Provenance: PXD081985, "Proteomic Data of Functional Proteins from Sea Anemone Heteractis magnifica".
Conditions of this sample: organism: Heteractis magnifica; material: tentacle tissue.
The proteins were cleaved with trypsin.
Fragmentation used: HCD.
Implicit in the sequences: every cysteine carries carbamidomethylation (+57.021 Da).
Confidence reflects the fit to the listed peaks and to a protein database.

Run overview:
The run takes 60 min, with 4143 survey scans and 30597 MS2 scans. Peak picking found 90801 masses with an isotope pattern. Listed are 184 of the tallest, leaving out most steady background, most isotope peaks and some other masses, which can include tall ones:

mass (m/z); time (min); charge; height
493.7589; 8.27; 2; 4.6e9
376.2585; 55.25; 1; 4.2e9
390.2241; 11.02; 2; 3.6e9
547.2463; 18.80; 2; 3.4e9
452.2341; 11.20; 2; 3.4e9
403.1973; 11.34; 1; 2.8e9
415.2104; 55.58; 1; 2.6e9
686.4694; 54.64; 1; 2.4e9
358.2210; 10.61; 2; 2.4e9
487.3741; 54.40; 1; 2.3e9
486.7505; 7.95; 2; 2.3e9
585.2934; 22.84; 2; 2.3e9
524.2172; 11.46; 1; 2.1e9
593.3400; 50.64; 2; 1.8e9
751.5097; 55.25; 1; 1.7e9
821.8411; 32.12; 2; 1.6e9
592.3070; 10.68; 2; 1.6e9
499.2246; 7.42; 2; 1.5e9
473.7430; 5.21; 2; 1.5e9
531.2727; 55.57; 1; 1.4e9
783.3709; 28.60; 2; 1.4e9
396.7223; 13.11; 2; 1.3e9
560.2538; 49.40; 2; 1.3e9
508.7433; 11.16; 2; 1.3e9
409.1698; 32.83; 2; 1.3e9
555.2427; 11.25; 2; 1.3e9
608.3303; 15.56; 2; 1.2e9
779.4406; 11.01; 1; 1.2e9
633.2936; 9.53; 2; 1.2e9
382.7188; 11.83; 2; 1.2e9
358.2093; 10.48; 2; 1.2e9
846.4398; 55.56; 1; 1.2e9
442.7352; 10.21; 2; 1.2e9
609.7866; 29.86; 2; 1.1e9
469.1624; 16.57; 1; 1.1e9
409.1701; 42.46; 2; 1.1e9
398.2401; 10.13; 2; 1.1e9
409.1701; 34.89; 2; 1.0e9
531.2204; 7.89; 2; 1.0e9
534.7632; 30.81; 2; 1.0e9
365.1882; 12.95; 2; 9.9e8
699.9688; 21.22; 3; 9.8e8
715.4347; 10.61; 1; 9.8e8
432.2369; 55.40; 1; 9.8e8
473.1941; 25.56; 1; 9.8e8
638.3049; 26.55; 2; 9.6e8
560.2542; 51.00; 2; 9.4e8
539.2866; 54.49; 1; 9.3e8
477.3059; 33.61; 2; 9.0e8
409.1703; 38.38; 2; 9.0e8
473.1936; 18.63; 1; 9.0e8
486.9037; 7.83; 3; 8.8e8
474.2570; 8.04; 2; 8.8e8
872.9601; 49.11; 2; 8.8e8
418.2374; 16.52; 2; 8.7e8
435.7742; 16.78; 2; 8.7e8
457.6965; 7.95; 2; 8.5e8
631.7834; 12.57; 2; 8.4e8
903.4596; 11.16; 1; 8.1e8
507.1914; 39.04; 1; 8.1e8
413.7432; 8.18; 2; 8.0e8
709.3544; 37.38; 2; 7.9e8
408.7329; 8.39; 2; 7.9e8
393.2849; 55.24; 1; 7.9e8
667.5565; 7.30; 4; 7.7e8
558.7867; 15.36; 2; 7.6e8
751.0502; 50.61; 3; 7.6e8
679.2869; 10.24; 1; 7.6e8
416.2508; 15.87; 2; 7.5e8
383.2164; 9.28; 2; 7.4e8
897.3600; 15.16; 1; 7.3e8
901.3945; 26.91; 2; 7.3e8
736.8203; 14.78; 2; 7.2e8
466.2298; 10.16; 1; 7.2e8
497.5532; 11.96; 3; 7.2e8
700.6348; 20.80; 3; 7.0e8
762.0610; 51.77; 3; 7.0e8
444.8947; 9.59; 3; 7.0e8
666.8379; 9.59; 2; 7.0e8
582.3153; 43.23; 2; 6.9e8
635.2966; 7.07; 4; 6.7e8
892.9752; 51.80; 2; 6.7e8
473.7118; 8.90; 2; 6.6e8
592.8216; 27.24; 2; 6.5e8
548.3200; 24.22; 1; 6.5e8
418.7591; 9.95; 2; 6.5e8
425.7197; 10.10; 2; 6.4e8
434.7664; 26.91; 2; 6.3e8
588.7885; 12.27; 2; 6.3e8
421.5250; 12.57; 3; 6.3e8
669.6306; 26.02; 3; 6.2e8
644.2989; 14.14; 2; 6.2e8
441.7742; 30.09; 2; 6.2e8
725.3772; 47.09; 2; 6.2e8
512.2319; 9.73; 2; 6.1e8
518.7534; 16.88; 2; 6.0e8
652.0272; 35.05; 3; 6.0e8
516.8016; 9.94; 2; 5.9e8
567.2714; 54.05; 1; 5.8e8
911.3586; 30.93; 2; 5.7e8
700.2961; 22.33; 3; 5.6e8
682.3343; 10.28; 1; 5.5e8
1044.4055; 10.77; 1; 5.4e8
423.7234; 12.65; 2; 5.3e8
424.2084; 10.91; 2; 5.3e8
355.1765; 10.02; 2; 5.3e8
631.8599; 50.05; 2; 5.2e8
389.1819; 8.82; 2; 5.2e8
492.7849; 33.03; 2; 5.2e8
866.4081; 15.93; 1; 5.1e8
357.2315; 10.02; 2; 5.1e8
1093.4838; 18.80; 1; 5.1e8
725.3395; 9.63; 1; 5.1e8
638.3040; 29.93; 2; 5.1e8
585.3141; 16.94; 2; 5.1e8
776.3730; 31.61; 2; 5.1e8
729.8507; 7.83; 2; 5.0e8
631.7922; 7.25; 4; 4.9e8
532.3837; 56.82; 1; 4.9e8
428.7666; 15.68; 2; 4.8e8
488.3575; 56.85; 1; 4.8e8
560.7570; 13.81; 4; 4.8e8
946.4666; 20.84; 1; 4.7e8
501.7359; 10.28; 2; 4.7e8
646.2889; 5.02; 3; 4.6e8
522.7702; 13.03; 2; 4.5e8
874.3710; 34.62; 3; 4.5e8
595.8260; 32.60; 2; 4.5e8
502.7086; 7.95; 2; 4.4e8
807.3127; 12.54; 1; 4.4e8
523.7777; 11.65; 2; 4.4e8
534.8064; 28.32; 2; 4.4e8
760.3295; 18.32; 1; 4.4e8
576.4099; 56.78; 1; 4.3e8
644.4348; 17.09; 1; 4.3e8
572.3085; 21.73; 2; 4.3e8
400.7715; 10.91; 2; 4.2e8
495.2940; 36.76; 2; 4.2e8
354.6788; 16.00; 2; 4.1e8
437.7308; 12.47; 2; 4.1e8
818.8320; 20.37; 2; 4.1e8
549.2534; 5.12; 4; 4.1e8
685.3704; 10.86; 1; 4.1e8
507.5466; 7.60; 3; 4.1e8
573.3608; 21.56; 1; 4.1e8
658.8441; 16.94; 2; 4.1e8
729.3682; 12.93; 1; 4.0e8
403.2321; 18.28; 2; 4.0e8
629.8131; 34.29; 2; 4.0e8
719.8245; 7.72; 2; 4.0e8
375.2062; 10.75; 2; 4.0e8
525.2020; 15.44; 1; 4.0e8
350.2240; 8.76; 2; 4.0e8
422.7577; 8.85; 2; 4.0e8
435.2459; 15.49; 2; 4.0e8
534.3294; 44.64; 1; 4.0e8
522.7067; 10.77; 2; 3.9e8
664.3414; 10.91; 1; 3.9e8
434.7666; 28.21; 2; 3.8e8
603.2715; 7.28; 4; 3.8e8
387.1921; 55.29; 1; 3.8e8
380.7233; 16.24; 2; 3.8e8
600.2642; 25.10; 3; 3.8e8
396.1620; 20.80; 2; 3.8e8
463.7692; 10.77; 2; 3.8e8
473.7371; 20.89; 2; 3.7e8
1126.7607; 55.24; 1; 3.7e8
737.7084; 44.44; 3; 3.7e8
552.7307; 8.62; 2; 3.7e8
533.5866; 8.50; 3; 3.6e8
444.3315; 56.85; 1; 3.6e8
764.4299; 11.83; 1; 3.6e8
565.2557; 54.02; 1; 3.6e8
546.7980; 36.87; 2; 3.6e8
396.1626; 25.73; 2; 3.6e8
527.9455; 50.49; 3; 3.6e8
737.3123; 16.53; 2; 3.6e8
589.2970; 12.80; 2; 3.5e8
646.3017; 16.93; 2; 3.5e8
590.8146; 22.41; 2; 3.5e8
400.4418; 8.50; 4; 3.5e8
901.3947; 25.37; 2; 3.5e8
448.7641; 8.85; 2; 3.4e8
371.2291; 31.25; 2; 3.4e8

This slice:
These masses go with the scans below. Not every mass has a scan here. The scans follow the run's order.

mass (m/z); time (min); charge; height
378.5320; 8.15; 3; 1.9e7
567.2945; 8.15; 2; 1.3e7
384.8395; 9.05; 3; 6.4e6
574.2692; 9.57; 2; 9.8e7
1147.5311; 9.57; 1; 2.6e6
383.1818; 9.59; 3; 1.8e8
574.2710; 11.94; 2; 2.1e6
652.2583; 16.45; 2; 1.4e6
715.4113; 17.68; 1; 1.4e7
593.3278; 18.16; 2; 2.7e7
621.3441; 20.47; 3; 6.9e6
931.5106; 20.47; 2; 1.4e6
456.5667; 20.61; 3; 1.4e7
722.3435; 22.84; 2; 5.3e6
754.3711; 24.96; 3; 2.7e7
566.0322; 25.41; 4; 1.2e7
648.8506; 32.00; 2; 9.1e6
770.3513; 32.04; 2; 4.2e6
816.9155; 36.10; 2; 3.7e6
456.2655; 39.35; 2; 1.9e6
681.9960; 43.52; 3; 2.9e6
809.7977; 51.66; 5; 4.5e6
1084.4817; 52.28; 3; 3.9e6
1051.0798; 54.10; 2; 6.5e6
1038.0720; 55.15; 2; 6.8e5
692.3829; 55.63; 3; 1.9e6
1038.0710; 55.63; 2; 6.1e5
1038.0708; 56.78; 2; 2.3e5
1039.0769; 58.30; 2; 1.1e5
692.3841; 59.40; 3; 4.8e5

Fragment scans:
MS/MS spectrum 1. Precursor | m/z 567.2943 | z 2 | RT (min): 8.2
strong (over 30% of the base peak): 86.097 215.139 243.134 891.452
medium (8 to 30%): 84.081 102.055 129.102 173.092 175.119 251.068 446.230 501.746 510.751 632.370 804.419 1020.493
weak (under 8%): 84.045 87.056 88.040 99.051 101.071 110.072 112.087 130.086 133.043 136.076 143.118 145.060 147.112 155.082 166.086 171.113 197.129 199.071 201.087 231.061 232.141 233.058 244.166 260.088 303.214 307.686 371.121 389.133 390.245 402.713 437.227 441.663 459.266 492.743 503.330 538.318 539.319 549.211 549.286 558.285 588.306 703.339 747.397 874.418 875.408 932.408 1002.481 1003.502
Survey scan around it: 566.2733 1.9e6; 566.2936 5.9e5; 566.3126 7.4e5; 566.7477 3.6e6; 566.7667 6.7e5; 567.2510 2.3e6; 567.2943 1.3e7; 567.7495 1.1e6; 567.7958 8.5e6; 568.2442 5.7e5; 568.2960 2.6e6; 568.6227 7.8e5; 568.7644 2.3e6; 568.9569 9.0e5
Top candidate: IESGDELSKR (0.99)
Matched peaks: 84.05 immonium E-H2O, 84.08 immonium K-NH3, 86.10 immonium L/I, 88.04 immonium D, 102.06 immonium E, 112.09 immonium R-NH3, 145.06 SG internal, 175.12 y1, 215.14 a2, 243.13 b2, 260.09 SGD internal, 303.21 y2, 307.69 y5-H2O^2+, 389.13 ESGD internal, 390.25 y3, 402.71 y7^2+, 437.23 y8-H2O^2+, 446.23 y8^2+, 501.75 y9-H2O^2+, 503.33 y4, 510.75 y9^2+, 558.29 precursor-H2O^2+, 632.37 y5, 747.40 y6, 804.42 y7, 874.42 y8-NH3, 891.45 y8, 1002.48 y9-H2O, 1020.49 y9

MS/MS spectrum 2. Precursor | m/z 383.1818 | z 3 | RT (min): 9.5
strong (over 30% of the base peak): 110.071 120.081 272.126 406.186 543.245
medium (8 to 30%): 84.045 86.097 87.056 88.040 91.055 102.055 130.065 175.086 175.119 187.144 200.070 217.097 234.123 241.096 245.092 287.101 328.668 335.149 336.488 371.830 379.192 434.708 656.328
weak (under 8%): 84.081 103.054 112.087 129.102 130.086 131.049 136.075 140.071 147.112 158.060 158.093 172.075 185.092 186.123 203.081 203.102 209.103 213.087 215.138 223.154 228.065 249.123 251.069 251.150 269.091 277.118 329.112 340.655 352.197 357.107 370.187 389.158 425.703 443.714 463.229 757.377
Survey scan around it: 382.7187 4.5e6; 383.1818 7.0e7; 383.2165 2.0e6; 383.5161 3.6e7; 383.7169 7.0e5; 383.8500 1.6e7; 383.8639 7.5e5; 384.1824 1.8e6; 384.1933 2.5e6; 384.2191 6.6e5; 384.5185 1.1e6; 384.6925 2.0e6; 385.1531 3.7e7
Top candidate: NFETLHACR (0.99)
Matched peaks: 84.05 immonium E-H2O, 86.10 immonium L/I, 87.06 a1, 102.06 immonium E, 110.07 immonium H, 112.09 immonium R-NH3, 120.08 immonium F, 158.09 y1-NH3, 175.12 y1, 187.14 TL-CO internal, 209.10 HA internal, 215.14 TL internal, 223.15 LH-CO internal, 234.12 a2, 245.09 b2-NH3, 249.12 FE-CO internal, 251.15 LH internal, 272.13 y4^2+, 277.12 FE internal, 328.67 y5^2+, 335.15 y2, 352.20 TLH internal, 370.19 y6-H2O^2+, 379.19 y6^2+, 389.16 y3-NH3, 406.19 y3, 434.71 y7-H2O^2+, 443.71 y7^2+, 543.25 y4, 656.33 y5, 757.38 y6

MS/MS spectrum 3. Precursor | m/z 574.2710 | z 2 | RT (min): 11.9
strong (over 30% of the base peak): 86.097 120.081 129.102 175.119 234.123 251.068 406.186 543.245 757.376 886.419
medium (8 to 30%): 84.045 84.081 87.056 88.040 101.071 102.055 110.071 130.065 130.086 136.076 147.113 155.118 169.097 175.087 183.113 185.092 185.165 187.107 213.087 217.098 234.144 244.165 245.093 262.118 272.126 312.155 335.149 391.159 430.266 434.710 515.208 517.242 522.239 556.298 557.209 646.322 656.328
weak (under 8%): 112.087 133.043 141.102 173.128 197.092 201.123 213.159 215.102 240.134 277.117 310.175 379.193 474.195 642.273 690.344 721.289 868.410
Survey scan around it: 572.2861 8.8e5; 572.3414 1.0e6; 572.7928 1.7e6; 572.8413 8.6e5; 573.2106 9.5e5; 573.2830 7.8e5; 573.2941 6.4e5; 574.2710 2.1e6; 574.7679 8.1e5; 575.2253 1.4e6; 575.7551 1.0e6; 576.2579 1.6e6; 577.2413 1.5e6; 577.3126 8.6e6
Same neutral mass as scan 2, at another charge, but 2 min later. Shared peaks include that scan's y1, y2, y3, y4, y4^2+, y5, y6 and y6^2+.
Top candidate: NFETLHACR (0.99)
Matched peaks: 84.05 immonium E-H2O, 86.10 immonium L/I, 87.06 a1, 102.06 immonium E, 110.07 immonium H, 112.09 immonium R-NH3, 120.08 immonium F, 133.04 immonium C(cam), 175.12 y1, 234.12 a2, 245.09 b2-NH3, 262.12 b2, 272.13 y4^2+, 277.12 FE internal, 335.15 y2, 379.19 y6^2+, 391.16 b3, 406.19 y3, 434.71 y7-H2O^2+, 474.20 b4-H2O, 517.24 y8^2+, 543.25 y4, 656.33 y5, 757.38 y6, 868.41 y7-H2O, 886.42 y7

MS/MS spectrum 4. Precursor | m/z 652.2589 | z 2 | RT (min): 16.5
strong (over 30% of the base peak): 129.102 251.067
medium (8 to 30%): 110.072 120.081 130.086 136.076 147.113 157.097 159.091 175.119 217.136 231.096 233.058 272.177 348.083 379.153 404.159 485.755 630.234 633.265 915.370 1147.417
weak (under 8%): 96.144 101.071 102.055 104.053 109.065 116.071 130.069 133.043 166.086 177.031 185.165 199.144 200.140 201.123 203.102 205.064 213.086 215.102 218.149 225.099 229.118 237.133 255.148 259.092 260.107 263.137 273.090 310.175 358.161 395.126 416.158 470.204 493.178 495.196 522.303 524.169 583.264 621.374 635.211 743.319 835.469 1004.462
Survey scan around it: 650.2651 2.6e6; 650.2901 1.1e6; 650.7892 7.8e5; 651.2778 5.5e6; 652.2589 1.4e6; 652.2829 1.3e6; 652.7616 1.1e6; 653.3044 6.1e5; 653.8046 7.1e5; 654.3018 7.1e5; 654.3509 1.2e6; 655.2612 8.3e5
Top candidate: VCEGDLCCYK (0.90)
Matched peaks: 102.06 immonium E, 129.10 y1-H2O, 130.09 y1-NH3, 133.04 immonium C(cam), 136.08 immonium Y, 147.11 y1, 260.11 b2, 310.18 y2, 470.20 y3, 630.23 y4, 743.32 y5, 915.37 y7

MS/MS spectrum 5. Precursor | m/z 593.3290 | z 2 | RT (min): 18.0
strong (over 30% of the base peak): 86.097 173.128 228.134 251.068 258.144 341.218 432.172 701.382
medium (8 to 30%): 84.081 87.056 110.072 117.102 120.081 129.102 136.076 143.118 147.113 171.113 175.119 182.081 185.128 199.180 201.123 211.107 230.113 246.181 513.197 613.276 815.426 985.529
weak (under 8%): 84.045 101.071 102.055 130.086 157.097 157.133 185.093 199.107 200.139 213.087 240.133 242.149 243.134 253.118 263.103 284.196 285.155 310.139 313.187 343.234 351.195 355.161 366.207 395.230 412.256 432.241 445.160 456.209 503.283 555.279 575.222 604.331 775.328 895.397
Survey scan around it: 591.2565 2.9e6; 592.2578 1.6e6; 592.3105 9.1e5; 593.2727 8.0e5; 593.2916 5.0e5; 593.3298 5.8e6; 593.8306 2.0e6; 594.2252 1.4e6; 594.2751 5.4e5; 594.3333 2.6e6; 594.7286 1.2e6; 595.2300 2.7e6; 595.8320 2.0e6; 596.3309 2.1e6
Top candidate: SLGLNPTAGEVK (0.99)
Matched peaks: 84.05 immonium E-H2O, 84.08 immonium K-NH3, 86.10 immonium L/I, 87.06 immonium N, 102.06 immonium E, 129.10 y1-H2O, 130.09 y1-NH3, 147.11 y1, 173.13 a2, 201.12 b2, 230.11 TAG internal, 240.13 b3-H2O, 246.18 y2, 258.14 b3, 284.20 LGL internal, 285.16 GLN internal, 351.20 y7^2+, 432.24 y4, 456.21 PTAGE internal, 503.28 y5, 555.28 PTAGEV internal, 604.33 y6, 701.38 y7, 815.43 y8, 985.53 y10

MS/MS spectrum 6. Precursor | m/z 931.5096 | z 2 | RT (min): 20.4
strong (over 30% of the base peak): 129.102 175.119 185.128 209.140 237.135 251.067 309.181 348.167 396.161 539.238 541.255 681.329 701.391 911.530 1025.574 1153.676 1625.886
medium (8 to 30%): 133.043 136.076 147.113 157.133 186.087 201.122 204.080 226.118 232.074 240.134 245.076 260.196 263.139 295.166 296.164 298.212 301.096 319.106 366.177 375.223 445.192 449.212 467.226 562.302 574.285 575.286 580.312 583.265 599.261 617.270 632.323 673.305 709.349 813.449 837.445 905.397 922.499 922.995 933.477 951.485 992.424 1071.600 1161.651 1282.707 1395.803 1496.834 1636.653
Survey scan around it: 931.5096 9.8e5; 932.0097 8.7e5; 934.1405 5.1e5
Top candidate: HVETLEKNPLPSAGTLR (0.99)
Matched peaks: 175.12 y1, 209.14 a2, 237.14 b2, 348.17 b3-H2O, 366.18 b3, 449.21 b4-H2O, 467.23 b4, 562.30 b5-H2O, 580.31 b5, 701.39 y7, 709.35 b6, 813.45 y15^2+, 837.45 b7, 911.53 y9, 922.50 precursor-H2O^2+, 923.00 precursor-NH3^2+, 933.48 b8-H2O, 951.49 b8, 1025.57 y10, 1153.68 y11, 1282.71 y12, 1395.80 y13, 1496.83 y14, 1625.89 y15

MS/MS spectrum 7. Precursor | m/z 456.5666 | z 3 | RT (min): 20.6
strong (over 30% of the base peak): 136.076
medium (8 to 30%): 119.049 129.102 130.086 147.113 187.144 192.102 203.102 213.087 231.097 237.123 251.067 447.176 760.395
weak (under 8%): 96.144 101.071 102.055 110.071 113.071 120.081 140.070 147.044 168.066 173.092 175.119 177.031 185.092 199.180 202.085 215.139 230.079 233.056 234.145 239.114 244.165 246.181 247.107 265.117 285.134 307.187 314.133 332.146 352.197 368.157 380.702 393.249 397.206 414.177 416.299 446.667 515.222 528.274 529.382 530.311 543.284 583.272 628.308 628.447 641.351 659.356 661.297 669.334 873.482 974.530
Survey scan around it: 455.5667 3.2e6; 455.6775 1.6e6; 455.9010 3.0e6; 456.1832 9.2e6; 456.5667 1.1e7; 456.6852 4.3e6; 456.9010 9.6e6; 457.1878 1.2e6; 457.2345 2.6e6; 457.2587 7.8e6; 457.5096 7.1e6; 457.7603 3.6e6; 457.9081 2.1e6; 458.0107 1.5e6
Top candidate: not identified

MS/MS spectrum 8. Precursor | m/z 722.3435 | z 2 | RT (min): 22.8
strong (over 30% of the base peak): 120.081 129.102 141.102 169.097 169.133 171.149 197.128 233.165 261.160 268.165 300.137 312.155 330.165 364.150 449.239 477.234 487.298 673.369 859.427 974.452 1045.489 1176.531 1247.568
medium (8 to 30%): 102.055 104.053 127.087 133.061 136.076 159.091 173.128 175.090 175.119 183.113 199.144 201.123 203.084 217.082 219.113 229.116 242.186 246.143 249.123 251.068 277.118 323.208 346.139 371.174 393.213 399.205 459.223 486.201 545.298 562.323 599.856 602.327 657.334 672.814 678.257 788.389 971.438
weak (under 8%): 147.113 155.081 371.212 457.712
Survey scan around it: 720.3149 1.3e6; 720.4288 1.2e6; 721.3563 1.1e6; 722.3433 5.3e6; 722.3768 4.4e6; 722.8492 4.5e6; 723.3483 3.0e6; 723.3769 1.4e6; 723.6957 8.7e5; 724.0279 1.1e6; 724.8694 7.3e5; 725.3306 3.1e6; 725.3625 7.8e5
Top candidate: VPAMADADADLQAR (0.90)
Matched peaks: 104.05 immonium M, 169.13 a2, 175.12 y1, 197.13 b2, 268.17 b3, 300.14 PAM internal, 371.17 PAMA internal, 371.21 a4, 399.21 b4, 486.20 PAMAD internal, 487.30 y4, 602.33 y5, 672.81 y13^2+, 788.39 y7, 859.43 y8, 974.45 y9, 1045.49 y10, 1176.53 y11, 1247.57 y12

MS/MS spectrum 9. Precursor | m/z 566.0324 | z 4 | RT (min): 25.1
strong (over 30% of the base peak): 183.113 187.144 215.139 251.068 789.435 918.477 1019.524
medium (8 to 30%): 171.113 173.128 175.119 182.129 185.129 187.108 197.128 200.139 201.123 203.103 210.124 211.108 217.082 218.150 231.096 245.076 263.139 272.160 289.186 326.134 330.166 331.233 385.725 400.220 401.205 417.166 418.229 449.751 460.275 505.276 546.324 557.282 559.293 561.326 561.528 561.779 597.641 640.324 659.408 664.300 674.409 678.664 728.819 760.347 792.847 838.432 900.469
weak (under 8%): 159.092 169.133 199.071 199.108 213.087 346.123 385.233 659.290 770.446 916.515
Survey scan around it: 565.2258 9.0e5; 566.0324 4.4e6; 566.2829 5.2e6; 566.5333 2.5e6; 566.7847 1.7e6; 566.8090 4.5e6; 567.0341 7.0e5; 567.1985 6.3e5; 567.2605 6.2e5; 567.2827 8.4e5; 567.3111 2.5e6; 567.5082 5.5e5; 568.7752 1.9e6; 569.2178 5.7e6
Top candidate: QVDENPRQ[Deamidated]FTEEQLKEAAK (0.45); QVDEN[Deamidated]PRQFTEEQLKEAAK (0.30); Q[Deamidated]VDENPRQFTEEQLKEAAK (0.10); QVDENPRQFTEEQ[Deamidated]LKEAAK (0.05)
Matched peaks (top candidate): 200.14 a2, 201.12 y2-NH3, 210.12 b2-H2O, 211.11 b2-NH3, 218.15 y2, 272.16 y3-NH3, 289.19 y3, 326.13 b3-NH3, 385.23 y7-H2O^2+, 385.73 y7-NH3^2+, 400.22 y4-H2O, 401.21 y4-NH3, 418.23 y4, 449.75 y8-H2O^2+, 546.32 y5, 559.29 y14^3+, 561.53 precursor-H2O^4+, 561.78 precursor-NH3^4+, 640.32 y16^3+, 659.41 y6, 664.30 b11-H2O^2+, 678.66 y17^3+, 728.82 b12-H2O^2+, 770.45 y7-NH3, 792.85 b13-H2O^2+, 838.43 y14^2+, 916.52 y8

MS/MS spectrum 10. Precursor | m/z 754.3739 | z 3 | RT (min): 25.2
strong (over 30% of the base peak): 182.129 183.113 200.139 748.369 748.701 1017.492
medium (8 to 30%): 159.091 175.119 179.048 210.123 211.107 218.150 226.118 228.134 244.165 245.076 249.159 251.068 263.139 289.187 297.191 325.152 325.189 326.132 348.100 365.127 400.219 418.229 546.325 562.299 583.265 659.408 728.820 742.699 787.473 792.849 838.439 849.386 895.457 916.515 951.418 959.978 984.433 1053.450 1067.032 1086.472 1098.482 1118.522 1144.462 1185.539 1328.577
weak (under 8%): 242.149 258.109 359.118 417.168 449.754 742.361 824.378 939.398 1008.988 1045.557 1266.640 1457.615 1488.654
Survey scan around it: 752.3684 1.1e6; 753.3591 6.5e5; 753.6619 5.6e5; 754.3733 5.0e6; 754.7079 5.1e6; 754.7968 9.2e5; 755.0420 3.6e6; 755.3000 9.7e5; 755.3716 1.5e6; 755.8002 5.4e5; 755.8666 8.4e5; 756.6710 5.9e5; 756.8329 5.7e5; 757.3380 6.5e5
Top candidate: QVDENPRQ[Deamidated]FTEEQLKEAAK (0.90); QVDEN[Deamidated]PRQFTEEQLKEAAK (0.05)
Matched peaks (top candidate): 200.14 a2, 210.12 b2-H2O, 211.11 b2-NH3, 218.15 y2, 228.13 b2, 242.15 QL internal, 245.08 DE internal, 258.11 EQ internal, 289.19 y3, 325.15 b3-H2O, 326.13 b3-NH3, 359.12 DEN internal, 400.22 y4-H2O, 418.23 y4, 449.75 y8-H2O^2+, 546.33 y5, 659.41 y6, 728.82 b12-H2O^2+, 748.37 precursor-H2O^3+, 748.70 precursor-NH3^3+, 787.47 y7, 792.85 b13-H2O^2+, 838.44 y14^2+, 849.39 b14-H2O^2+, 895.46 y15^2+, 916.52 y8, 951.42 b8-NH3, 959.98 y16^2+, 1008.99 y17-NH3^2+, 1017.49 y17^2+, 1045.56 y9, 1067.03 y18^2+, 1098.48 b9-NH3, 1328.58 b11-NH3, 1457.62 b12-NH3

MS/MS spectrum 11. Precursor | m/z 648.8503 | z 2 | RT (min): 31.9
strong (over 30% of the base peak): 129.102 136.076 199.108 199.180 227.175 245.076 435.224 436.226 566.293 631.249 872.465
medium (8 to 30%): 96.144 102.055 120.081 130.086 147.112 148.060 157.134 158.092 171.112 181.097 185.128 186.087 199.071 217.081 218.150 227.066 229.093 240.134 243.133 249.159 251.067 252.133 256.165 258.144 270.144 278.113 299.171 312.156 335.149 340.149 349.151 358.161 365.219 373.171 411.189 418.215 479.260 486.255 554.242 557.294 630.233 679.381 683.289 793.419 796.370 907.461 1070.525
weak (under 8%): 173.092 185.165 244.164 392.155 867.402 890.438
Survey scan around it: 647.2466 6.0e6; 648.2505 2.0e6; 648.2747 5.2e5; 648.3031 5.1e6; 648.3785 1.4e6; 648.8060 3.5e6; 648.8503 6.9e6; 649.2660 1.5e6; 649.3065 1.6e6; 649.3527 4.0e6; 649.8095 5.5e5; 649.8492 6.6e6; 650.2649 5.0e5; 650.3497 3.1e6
Top candidate: ILYNNISNFAK (0.99)
Matched peaks: 120.08 immonium F, 129.10 y1-H2O, 130.09 y1-NH3, 136.08 immonium Y, 147.11 y1, 199.18 a2, 218.15 y2, 227.18 b2, 349.15 SNF internal, 365.22 y3, 392.16 YNN internal, 479.26 y4, 566.29 y5, 679.38 y6, 793.42 y7, 890.44 y8-NH3, 907.46 y8, 1070.53 y9

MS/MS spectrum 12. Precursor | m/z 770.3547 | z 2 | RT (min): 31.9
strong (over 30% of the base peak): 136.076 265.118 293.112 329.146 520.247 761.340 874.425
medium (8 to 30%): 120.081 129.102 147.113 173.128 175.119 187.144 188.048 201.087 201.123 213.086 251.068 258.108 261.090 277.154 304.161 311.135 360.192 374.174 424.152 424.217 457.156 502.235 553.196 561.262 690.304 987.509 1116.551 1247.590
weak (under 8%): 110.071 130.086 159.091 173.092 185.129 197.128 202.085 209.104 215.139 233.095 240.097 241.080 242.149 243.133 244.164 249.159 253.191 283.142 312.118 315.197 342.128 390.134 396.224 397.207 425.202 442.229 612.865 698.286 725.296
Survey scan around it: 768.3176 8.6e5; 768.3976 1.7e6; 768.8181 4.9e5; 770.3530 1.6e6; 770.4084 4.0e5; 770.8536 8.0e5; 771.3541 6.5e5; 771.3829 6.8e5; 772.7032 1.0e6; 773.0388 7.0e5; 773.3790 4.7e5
Top candidate: YEMEILAEQEER (0.99)
Matched peaks: 136.08 immonium Y, 173.09 AE-CO internal, 175.12 y1, 185.13 LA internal, 201.09 AE internal, 215.14 EI-CO internal, 233.10 EM-CO internal, 240.10 EQ-H2O internal, 243.13 EI internal, 258.11 EQ internal, 261.09 EM internal, 265.12 a2, 293.11 b2, 304.16 y2, 311.14 AEQ-H2O internal, 329.15 AEQ internal, 374.17 MEI internal, 390.13 EME internal, 424.15 b3, 442.23 LAEQ internal, 553.20 b4, 561.26 y4, 690.30 y5, 761.34 y6, 874.43 y7, 987.51 y8, 1116.55 y9, 1247.59 y10

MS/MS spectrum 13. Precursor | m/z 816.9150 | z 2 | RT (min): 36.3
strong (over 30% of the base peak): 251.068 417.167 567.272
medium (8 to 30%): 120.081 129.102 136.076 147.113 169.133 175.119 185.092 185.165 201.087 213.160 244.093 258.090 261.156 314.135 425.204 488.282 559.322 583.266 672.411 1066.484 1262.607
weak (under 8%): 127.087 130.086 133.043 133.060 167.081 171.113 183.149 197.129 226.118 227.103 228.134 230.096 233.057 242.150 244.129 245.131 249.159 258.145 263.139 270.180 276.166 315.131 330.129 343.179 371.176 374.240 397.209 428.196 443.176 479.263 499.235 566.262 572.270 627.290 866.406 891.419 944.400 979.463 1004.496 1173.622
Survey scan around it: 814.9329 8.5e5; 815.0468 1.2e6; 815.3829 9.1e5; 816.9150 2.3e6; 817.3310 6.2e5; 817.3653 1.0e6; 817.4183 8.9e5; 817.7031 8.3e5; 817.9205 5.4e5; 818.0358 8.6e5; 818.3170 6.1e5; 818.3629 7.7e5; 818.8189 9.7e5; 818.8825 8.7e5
Top candidate: VLGTPVSSIVCTEDR (0.90)
Matched peaks: 133.04 immonium C(cam), 175.12 y1, 185.17 a2, 213.16 b2, 270.18 b3, 1066.48 y9, 1262.61 y11

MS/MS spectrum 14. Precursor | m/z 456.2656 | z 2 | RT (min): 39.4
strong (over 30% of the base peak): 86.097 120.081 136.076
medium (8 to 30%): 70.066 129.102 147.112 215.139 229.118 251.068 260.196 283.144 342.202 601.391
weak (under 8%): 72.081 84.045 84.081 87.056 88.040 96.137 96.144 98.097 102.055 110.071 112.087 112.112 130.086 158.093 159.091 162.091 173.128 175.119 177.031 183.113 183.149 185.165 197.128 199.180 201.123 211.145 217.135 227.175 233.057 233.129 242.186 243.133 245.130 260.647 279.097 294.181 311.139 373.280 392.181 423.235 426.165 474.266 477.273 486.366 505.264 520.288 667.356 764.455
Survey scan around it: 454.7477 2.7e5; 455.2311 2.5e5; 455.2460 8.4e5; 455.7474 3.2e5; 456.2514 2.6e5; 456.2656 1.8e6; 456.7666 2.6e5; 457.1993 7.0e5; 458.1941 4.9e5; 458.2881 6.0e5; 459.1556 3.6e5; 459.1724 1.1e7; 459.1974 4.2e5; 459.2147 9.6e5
Top candidate: FYDILIK (0.95)
Matched peaks: 84.08 immonium K-NH3, 86.10 immonium L/I, 88.04 immonium D, 120.08 immonium F, 129.10 y1-H2O, 130.09 y1-NH3, 136.08 immonium Y, 147.11 y1, 199.18 IL-CO internal, 201.12 DI-CO internal, 227.18 IL internal, 229.12 DI internal, 242.19 y2-H2O, 260.20 y2, 279.10 YD internal, 283.14 a2, 311.14 b2, 342.20 DIL internal, 373.28 y3, 392.18 YDI internal, 426.17 b3, 486.37 y4, 505.26 YDIL internal, 601.39 y5, 764.46 y6

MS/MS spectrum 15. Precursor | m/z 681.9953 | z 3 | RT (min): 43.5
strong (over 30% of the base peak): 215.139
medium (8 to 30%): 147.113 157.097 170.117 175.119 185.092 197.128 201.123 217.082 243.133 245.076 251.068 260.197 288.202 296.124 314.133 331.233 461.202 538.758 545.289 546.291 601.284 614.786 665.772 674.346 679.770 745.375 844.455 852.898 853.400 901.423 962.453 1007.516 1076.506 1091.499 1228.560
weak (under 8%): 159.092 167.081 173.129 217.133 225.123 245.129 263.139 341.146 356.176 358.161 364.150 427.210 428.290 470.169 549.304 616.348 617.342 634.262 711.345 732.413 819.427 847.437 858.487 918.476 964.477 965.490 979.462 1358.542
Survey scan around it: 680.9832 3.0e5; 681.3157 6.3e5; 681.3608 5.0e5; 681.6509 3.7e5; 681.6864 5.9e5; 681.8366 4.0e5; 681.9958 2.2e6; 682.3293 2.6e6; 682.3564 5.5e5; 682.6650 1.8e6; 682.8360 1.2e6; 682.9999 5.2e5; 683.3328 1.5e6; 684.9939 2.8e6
Top candidate: EIPSEFLHEDDQCIAIK (0.99)
Matched peaks: 147.11 y1, 215.14 a2, 225.12 b2-H2O, 243.13 b2, 260.20 y2, 296.12 PSE-H2O internal, 314.13 PSE internal, 331.23 y3, 364.15 SEF internal, 461.20 PSEF internal, 601.28 y15^3+, 614.79 y10^2+, 711.35 PSEFLH internal, 732.41 y6, 847.44 y7, 852.90 y14^2+, 853.40 y14^2+ isotope, 901.42 y15^2+, 962.45 y8, 1091.50 y9, 1228.56 y10

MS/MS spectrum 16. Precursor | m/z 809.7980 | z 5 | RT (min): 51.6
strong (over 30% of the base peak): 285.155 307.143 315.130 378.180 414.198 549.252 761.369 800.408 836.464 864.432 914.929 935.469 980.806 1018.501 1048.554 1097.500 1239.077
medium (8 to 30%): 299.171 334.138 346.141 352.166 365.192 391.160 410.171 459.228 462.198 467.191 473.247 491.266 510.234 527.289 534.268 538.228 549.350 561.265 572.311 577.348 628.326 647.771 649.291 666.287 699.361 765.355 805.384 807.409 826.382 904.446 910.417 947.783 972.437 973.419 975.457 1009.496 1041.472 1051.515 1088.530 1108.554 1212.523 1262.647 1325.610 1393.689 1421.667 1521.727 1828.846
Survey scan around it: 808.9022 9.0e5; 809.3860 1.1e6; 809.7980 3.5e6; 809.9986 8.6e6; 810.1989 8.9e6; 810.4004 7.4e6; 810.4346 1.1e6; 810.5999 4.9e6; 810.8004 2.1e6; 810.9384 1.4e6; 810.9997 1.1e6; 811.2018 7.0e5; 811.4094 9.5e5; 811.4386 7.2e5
Top candidate: NIGFFDAQVIVLNHPGEIHN[Deamidated]GYSPVLDCHTAHIACK (0.95)
Matched peaks: 285.16 b3, 299.17 AQV internal, 307.14 y2, 315.13 DAQ internal, 334.14 FDA internal, 352.17 GFF internal, 365.19 LNH internal, 378.18 y3, 410.17 FFD internal, 414.20 DAQV internal, 462.20 FDAQ internal, 467.19 GFFD internal, 491.27 y4, 534.27 PGEIH internal, 549.25 y9^2+, 628.33 y5, 649.29 PGEIHN[Deamidated] internal, 699.36 y6, 761.37 y13^2+, 765.36 b7, 800.41 y7, 826.38 y22^3+, 914.93 y16^2+, 947.78 y25^3+, 972.44 y17^2+, 975.46 b9-NH3, 980.81 y26^3+, 1018.50 y27^3+, 1051.52 y28^3+, 1088.53 b10-NH3, 1097.50 y9, 1212.52 y10, 1239.08 y22^2+, 1325.61 y11, 1521.73 y13, 1828.85 y16

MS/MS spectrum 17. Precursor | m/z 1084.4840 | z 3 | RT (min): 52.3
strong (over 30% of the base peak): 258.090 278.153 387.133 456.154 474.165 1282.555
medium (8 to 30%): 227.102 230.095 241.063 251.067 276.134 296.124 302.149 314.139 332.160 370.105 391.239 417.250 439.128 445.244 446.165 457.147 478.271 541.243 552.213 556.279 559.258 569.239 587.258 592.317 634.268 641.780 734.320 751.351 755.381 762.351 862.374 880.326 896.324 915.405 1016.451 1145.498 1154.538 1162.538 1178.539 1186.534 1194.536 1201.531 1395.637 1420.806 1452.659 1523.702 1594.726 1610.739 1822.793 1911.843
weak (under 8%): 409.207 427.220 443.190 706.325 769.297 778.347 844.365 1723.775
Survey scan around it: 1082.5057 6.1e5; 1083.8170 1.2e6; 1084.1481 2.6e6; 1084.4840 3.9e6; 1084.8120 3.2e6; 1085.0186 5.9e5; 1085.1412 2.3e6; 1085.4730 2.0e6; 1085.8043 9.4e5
Top candidate: CPEAM[Oxidation]FQPSFLGMESAGIHETCYNSIMK (0.80); CPEAMFQPSFLGM[Oxidation]ESAGIHETCYNSIMK (0.10)
Matched peaks (top candidate): 227.10 PE internal, 230.10 a2, 258.09 b2, 276.13 FQ internal, 278.15 y2, 332.16 PSF internal, 387.13 b3, 391.24 y3, 445.24 PSFL internal, 478.27 y4, 592.32 y5, 641.78 y10^2+, 755.38 y6, 762.35 y13^2+, 880.33 b7, 915.41 y7, 1016.45 y8, 1145.50 y9, 1186.53 y21^2+, 1282.56 y10, 1395.64 y11, 1452.66 y12, 1523.70 y13, 1610.74 y14

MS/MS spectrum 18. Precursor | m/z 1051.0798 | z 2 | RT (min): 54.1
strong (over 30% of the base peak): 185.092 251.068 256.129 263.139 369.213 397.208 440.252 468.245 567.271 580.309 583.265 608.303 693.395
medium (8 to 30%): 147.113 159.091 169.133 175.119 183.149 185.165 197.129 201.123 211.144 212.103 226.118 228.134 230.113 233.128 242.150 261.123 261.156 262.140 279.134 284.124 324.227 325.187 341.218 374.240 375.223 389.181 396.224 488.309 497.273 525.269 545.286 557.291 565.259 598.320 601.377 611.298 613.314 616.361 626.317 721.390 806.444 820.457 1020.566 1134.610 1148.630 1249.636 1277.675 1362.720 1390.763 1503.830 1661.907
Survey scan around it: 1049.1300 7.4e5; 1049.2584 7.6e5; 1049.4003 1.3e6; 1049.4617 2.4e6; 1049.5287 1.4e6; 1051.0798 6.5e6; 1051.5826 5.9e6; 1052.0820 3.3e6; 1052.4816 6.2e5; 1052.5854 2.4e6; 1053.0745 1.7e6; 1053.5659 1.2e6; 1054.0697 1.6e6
Top candidate: [Delta:H(2)C(2)]-SAALAGTIIEGASLGFQILDK (0.90)
Matched peaks: 147.11 y1, 185.09 b2, 201.12 SL internal, 212.10 AGT-H2O internal, 228.13 a3, 230.11 AGT internal, 242.15 QI internal, 256.13 b3, 262.14 y2, 341.22 a4, 369.21 b4, 375.22 y3, 440.25 b5, 488.31 y4, 497.27 b6, 580.31 b7-H2O, 598.32 b7, 616.36 y5, 693.40 b8-H2O, 820.46 y7, 1020.57 y9, 1148.63 y11, 1277.68 y12, 1390.76 y13, 1503.83 y14, 1661.91 y16

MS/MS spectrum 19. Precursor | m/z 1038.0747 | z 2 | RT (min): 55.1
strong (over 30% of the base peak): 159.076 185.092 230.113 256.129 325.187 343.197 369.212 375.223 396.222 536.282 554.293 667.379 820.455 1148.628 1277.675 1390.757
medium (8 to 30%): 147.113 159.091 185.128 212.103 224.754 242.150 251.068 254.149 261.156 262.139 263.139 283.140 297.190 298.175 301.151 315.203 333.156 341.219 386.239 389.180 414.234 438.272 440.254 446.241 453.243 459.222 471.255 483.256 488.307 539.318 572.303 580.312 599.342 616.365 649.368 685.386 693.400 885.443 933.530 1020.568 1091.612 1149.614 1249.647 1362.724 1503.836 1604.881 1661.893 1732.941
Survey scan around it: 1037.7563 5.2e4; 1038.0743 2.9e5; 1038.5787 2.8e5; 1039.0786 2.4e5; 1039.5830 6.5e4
Relative to scan 18, this peptide measures about 26.01 Da lighter. The peaks in common include that scan's y5, y7, y9, y11, y12, y13, y14 and y16. Moved by the same mass: scan 18's b2 to 159.08, b3 to 230.11, b4 to 343.20, b5 to 414.23, b6 to 471.26.
Top candidate: SAALAGTIIEGASLGFQILDK (0.99)
Matched peaks: 147.11 y1, 159.08 b2, 185.13 AL internal, 212.10 b3-H2O, 230.11 b3, 242.15 QI internal, 262.14 y2, 315.20 a4, 325.19 b4-H2O, 333.16 GFQ internal, 343.20 b4, 375.22 y3, 386.24 a5, 396.22 b5-H2O, 414.23 b5, 446.24 LGFQ internal, 453.24 b6-H2O, 471.26 b6, 488.31 y4, 554.29 b7-H2O, 572.30 b7, 599.34 y5-NH3, 616.37 y5, 667.38 b8-H2O, 685.39 b8, 820.46 y7, 933.53 y8, 1020.57 y9, 1091.61 y10, 1148.63 y11, 1277.68 y12, 1390.76 y13, 1503.84 y14, 1604.88 y15, 1661.89 y16, 1732.94 y17

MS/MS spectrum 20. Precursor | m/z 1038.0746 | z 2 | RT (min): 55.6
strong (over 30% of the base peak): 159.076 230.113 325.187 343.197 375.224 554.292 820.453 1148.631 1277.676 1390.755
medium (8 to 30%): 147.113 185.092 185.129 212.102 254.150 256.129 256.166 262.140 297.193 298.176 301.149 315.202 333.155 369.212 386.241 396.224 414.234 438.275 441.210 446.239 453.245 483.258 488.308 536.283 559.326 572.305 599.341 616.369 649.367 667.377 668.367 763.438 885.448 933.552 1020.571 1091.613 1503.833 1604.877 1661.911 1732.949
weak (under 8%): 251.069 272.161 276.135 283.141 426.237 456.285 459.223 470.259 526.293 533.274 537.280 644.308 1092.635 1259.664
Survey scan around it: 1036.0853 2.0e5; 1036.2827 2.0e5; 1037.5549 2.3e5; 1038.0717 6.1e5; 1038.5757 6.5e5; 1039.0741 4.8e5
Same precursor as scan 19. Shared peaks include scan 19's y10, y11, y12, y13, y14, y15, y16 and y17.
Top candidate: SAALAGTIIEGASLGFQILDK (0.99)
Matched peaks: 147.11 y1, 159.08 b2, 185.13 AL internal, 212.10 b3-H2O, 230.11 b3, 254.15 GTI-H2O internal, 256.17 AAL internal, 262.14 y2, 272.16 GTI internal, 276.14 FQ internal, 315.20 a4, 325.19 b4-H2O, 333.16 GFQ internal, 343.20 b4, 375.22 y3, 386.24 a5, 396.22 b5-H2O, 414.23 b5, 446.24 LGFQ internal, 453.25 b6-H2O, 470.26 QILD internal, 488.31 y4, 554.29 b7-H2O, 572.31 b7, 599.34 y5-NH3, 616.37 y5, 667.38 b8-H2O, 763.44 y6, 820.45 y7, 1020.57 y9, 1091.61 y10, 1148.63 y11, 1259.66 y12-H2O, 1277.68 y12, 1390.76 y13, 1503.83 y14, 1604.88 y15, 1661.91 y16, 1732.95 y17

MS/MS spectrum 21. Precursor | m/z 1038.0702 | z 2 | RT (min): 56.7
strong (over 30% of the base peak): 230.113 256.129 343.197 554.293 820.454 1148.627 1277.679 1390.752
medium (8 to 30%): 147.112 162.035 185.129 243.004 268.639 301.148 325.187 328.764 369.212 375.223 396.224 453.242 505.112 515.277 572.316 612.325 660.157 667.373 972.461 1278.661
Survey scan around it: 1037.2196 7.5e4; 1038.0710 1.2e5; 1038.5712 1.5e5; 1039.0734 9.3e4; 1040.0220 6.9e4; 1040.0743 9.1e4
The same precursor as scan 20. Recurring here: that scan's b3, b4, y1, y3, y7, y11, y12 and y13.
Top candidate: SAALAGTIIEGASLGFQILDK (0.90)
Matched peaks: 147.11 y1, 185.13 AL internal, 230.11 b3, 325.19 b4-H2O, 343.20 b4, 375.22 y3, 396.22 b5-H2O, 453.24 b6-H2O, 554.29 b7-H2O, 667.37 b8-H2O, 820.45 y7, 1148.63 y11, 1277.68 y12, 1390.75 y13

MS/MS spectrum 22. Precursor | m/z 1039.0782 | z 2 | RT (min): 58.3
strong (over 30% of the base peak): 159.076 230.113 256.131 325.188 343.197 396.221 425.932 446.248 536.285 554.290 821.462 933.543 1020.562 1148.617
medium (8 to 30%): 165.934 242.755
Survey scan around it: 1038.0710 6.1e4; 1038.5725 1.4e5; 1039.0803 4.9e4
Top candidate: SAALAGTIIEGASLGFQILDK picked at isotope +2 (0.90)
Matched peaks: 159.08 b2, 230.11 b3, 325.19 b4-H2O, 343.20 b4, 396.22 b5-H2O, 554.29 b7-H2O, 933.54 y8, 1020.56 y9, 1148.62 y11

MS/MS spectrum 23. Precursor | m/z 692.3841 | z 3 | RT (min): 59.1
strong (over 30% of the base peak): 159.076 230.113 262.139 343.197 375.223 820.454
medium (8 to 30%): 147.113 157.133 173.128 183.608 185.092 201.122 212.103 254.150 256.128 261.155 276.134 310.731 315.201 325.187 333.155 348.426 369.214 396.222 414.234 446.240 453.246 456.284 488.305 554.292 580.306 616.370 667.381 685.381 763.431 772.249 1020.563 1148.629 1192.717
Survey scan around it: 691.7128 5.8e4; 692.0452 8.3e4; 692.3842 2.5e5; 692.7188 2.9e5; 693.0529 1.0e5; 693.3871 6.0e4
Same neutral mass as scan 20, in a different charge state, but 3 min later. Recurring here: scan 20's y2, y3, y4, y5, y6, y7, y9 and y11.
Top candidate: SAALAGTIIEGASLGFQILDK (0.99)
Matched peaks: 147.11 y1, 159.08 b2, 173.13 SL-CO internal, 201.12 SL internal, 212.10 b3-H2O, 230.11 b3, 262.14 y2, 276.13 FQ internal, 315.20 a4, 325.19 b4-H2O, 333.16 GFQ internal, 343.20 b4, 375.22 y3, 396.22 b5-H2O, 414.23 b5, 446.24 LGFQ internal, 453.25 b6-H2O, 488.31 y4, 554.29 b7-H2O, 616.37 y5, 667.38 b8-H2O, 685.38 b8, 763.43 y6, 820.45 y7, 1020.56 y9, 1148.63 y11

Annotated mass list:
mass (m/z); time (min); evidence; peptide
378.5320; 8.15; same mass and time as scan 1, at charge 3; IESGDELSKR
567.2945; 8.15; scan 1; IESGDELSKR
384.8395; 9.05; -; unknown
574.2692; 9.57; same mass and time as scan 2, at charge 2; NFETLHACR
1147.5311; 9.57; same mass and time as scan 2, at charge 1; NFETLHACR
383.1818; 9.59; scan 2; NFETLHACR
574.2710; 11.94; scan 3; NFETLHACR
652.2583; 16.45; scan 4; VCEGDLCCYK
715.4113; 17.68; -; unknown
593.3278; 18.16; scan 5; SLGLNPTAGEVK
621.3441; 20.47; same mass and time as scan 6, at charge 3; HVETLEKNPLPSAGTLR
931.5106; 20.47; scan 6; HVETLEKNPLPSAGTLR
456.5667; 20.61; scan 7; unknown
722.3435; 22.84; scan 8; VPAMADADADLQAR
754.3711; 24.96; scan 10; QVDENPRQ[Deamidated]FTEEQLKEAAK (site uncertain)
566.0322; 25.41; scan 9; QVDENPRQ[Deamidated]FTEEQLKEAAK (site uncertain)
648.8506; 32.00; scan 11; ILYNNISNFAK
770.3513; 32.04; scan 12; YEMEILAEQEER
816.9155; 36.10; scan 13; VLGTPVSSIVCTEDR
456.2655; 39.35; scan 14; FYDILIK
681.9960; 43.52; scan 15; EIPSEFLHEDDQCIAIK
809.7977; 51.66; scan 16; NIGFFDAQVIVLNHPGEIHN[Deamidated]GYSPVLDCHTAHIACK
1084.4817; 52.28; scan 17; CPEAM[Oxidation]FQPSFLGMESAGIHETCYNSIMK (site uncertain)
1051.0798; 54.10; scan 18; [Delta:H(2)C(2)]-SAALAGTIIEGASLGFQILDK
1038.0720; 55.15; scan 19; SAALAGTIIEGASLGFQILDK
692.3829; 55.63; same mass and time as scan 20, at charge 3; SAALAGTIIEGASLGFQILDK
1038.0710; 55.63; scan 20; SAALAGTIIEGASLGFQILDK
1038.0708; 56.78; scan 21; SAALAGTIIEGASLGFQILDK
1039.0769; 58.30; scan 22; SAALAGTIIEGASLGFQILDK picked at isotope +2
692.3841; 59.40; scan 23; SAALAGTIIEGASLGFQILDK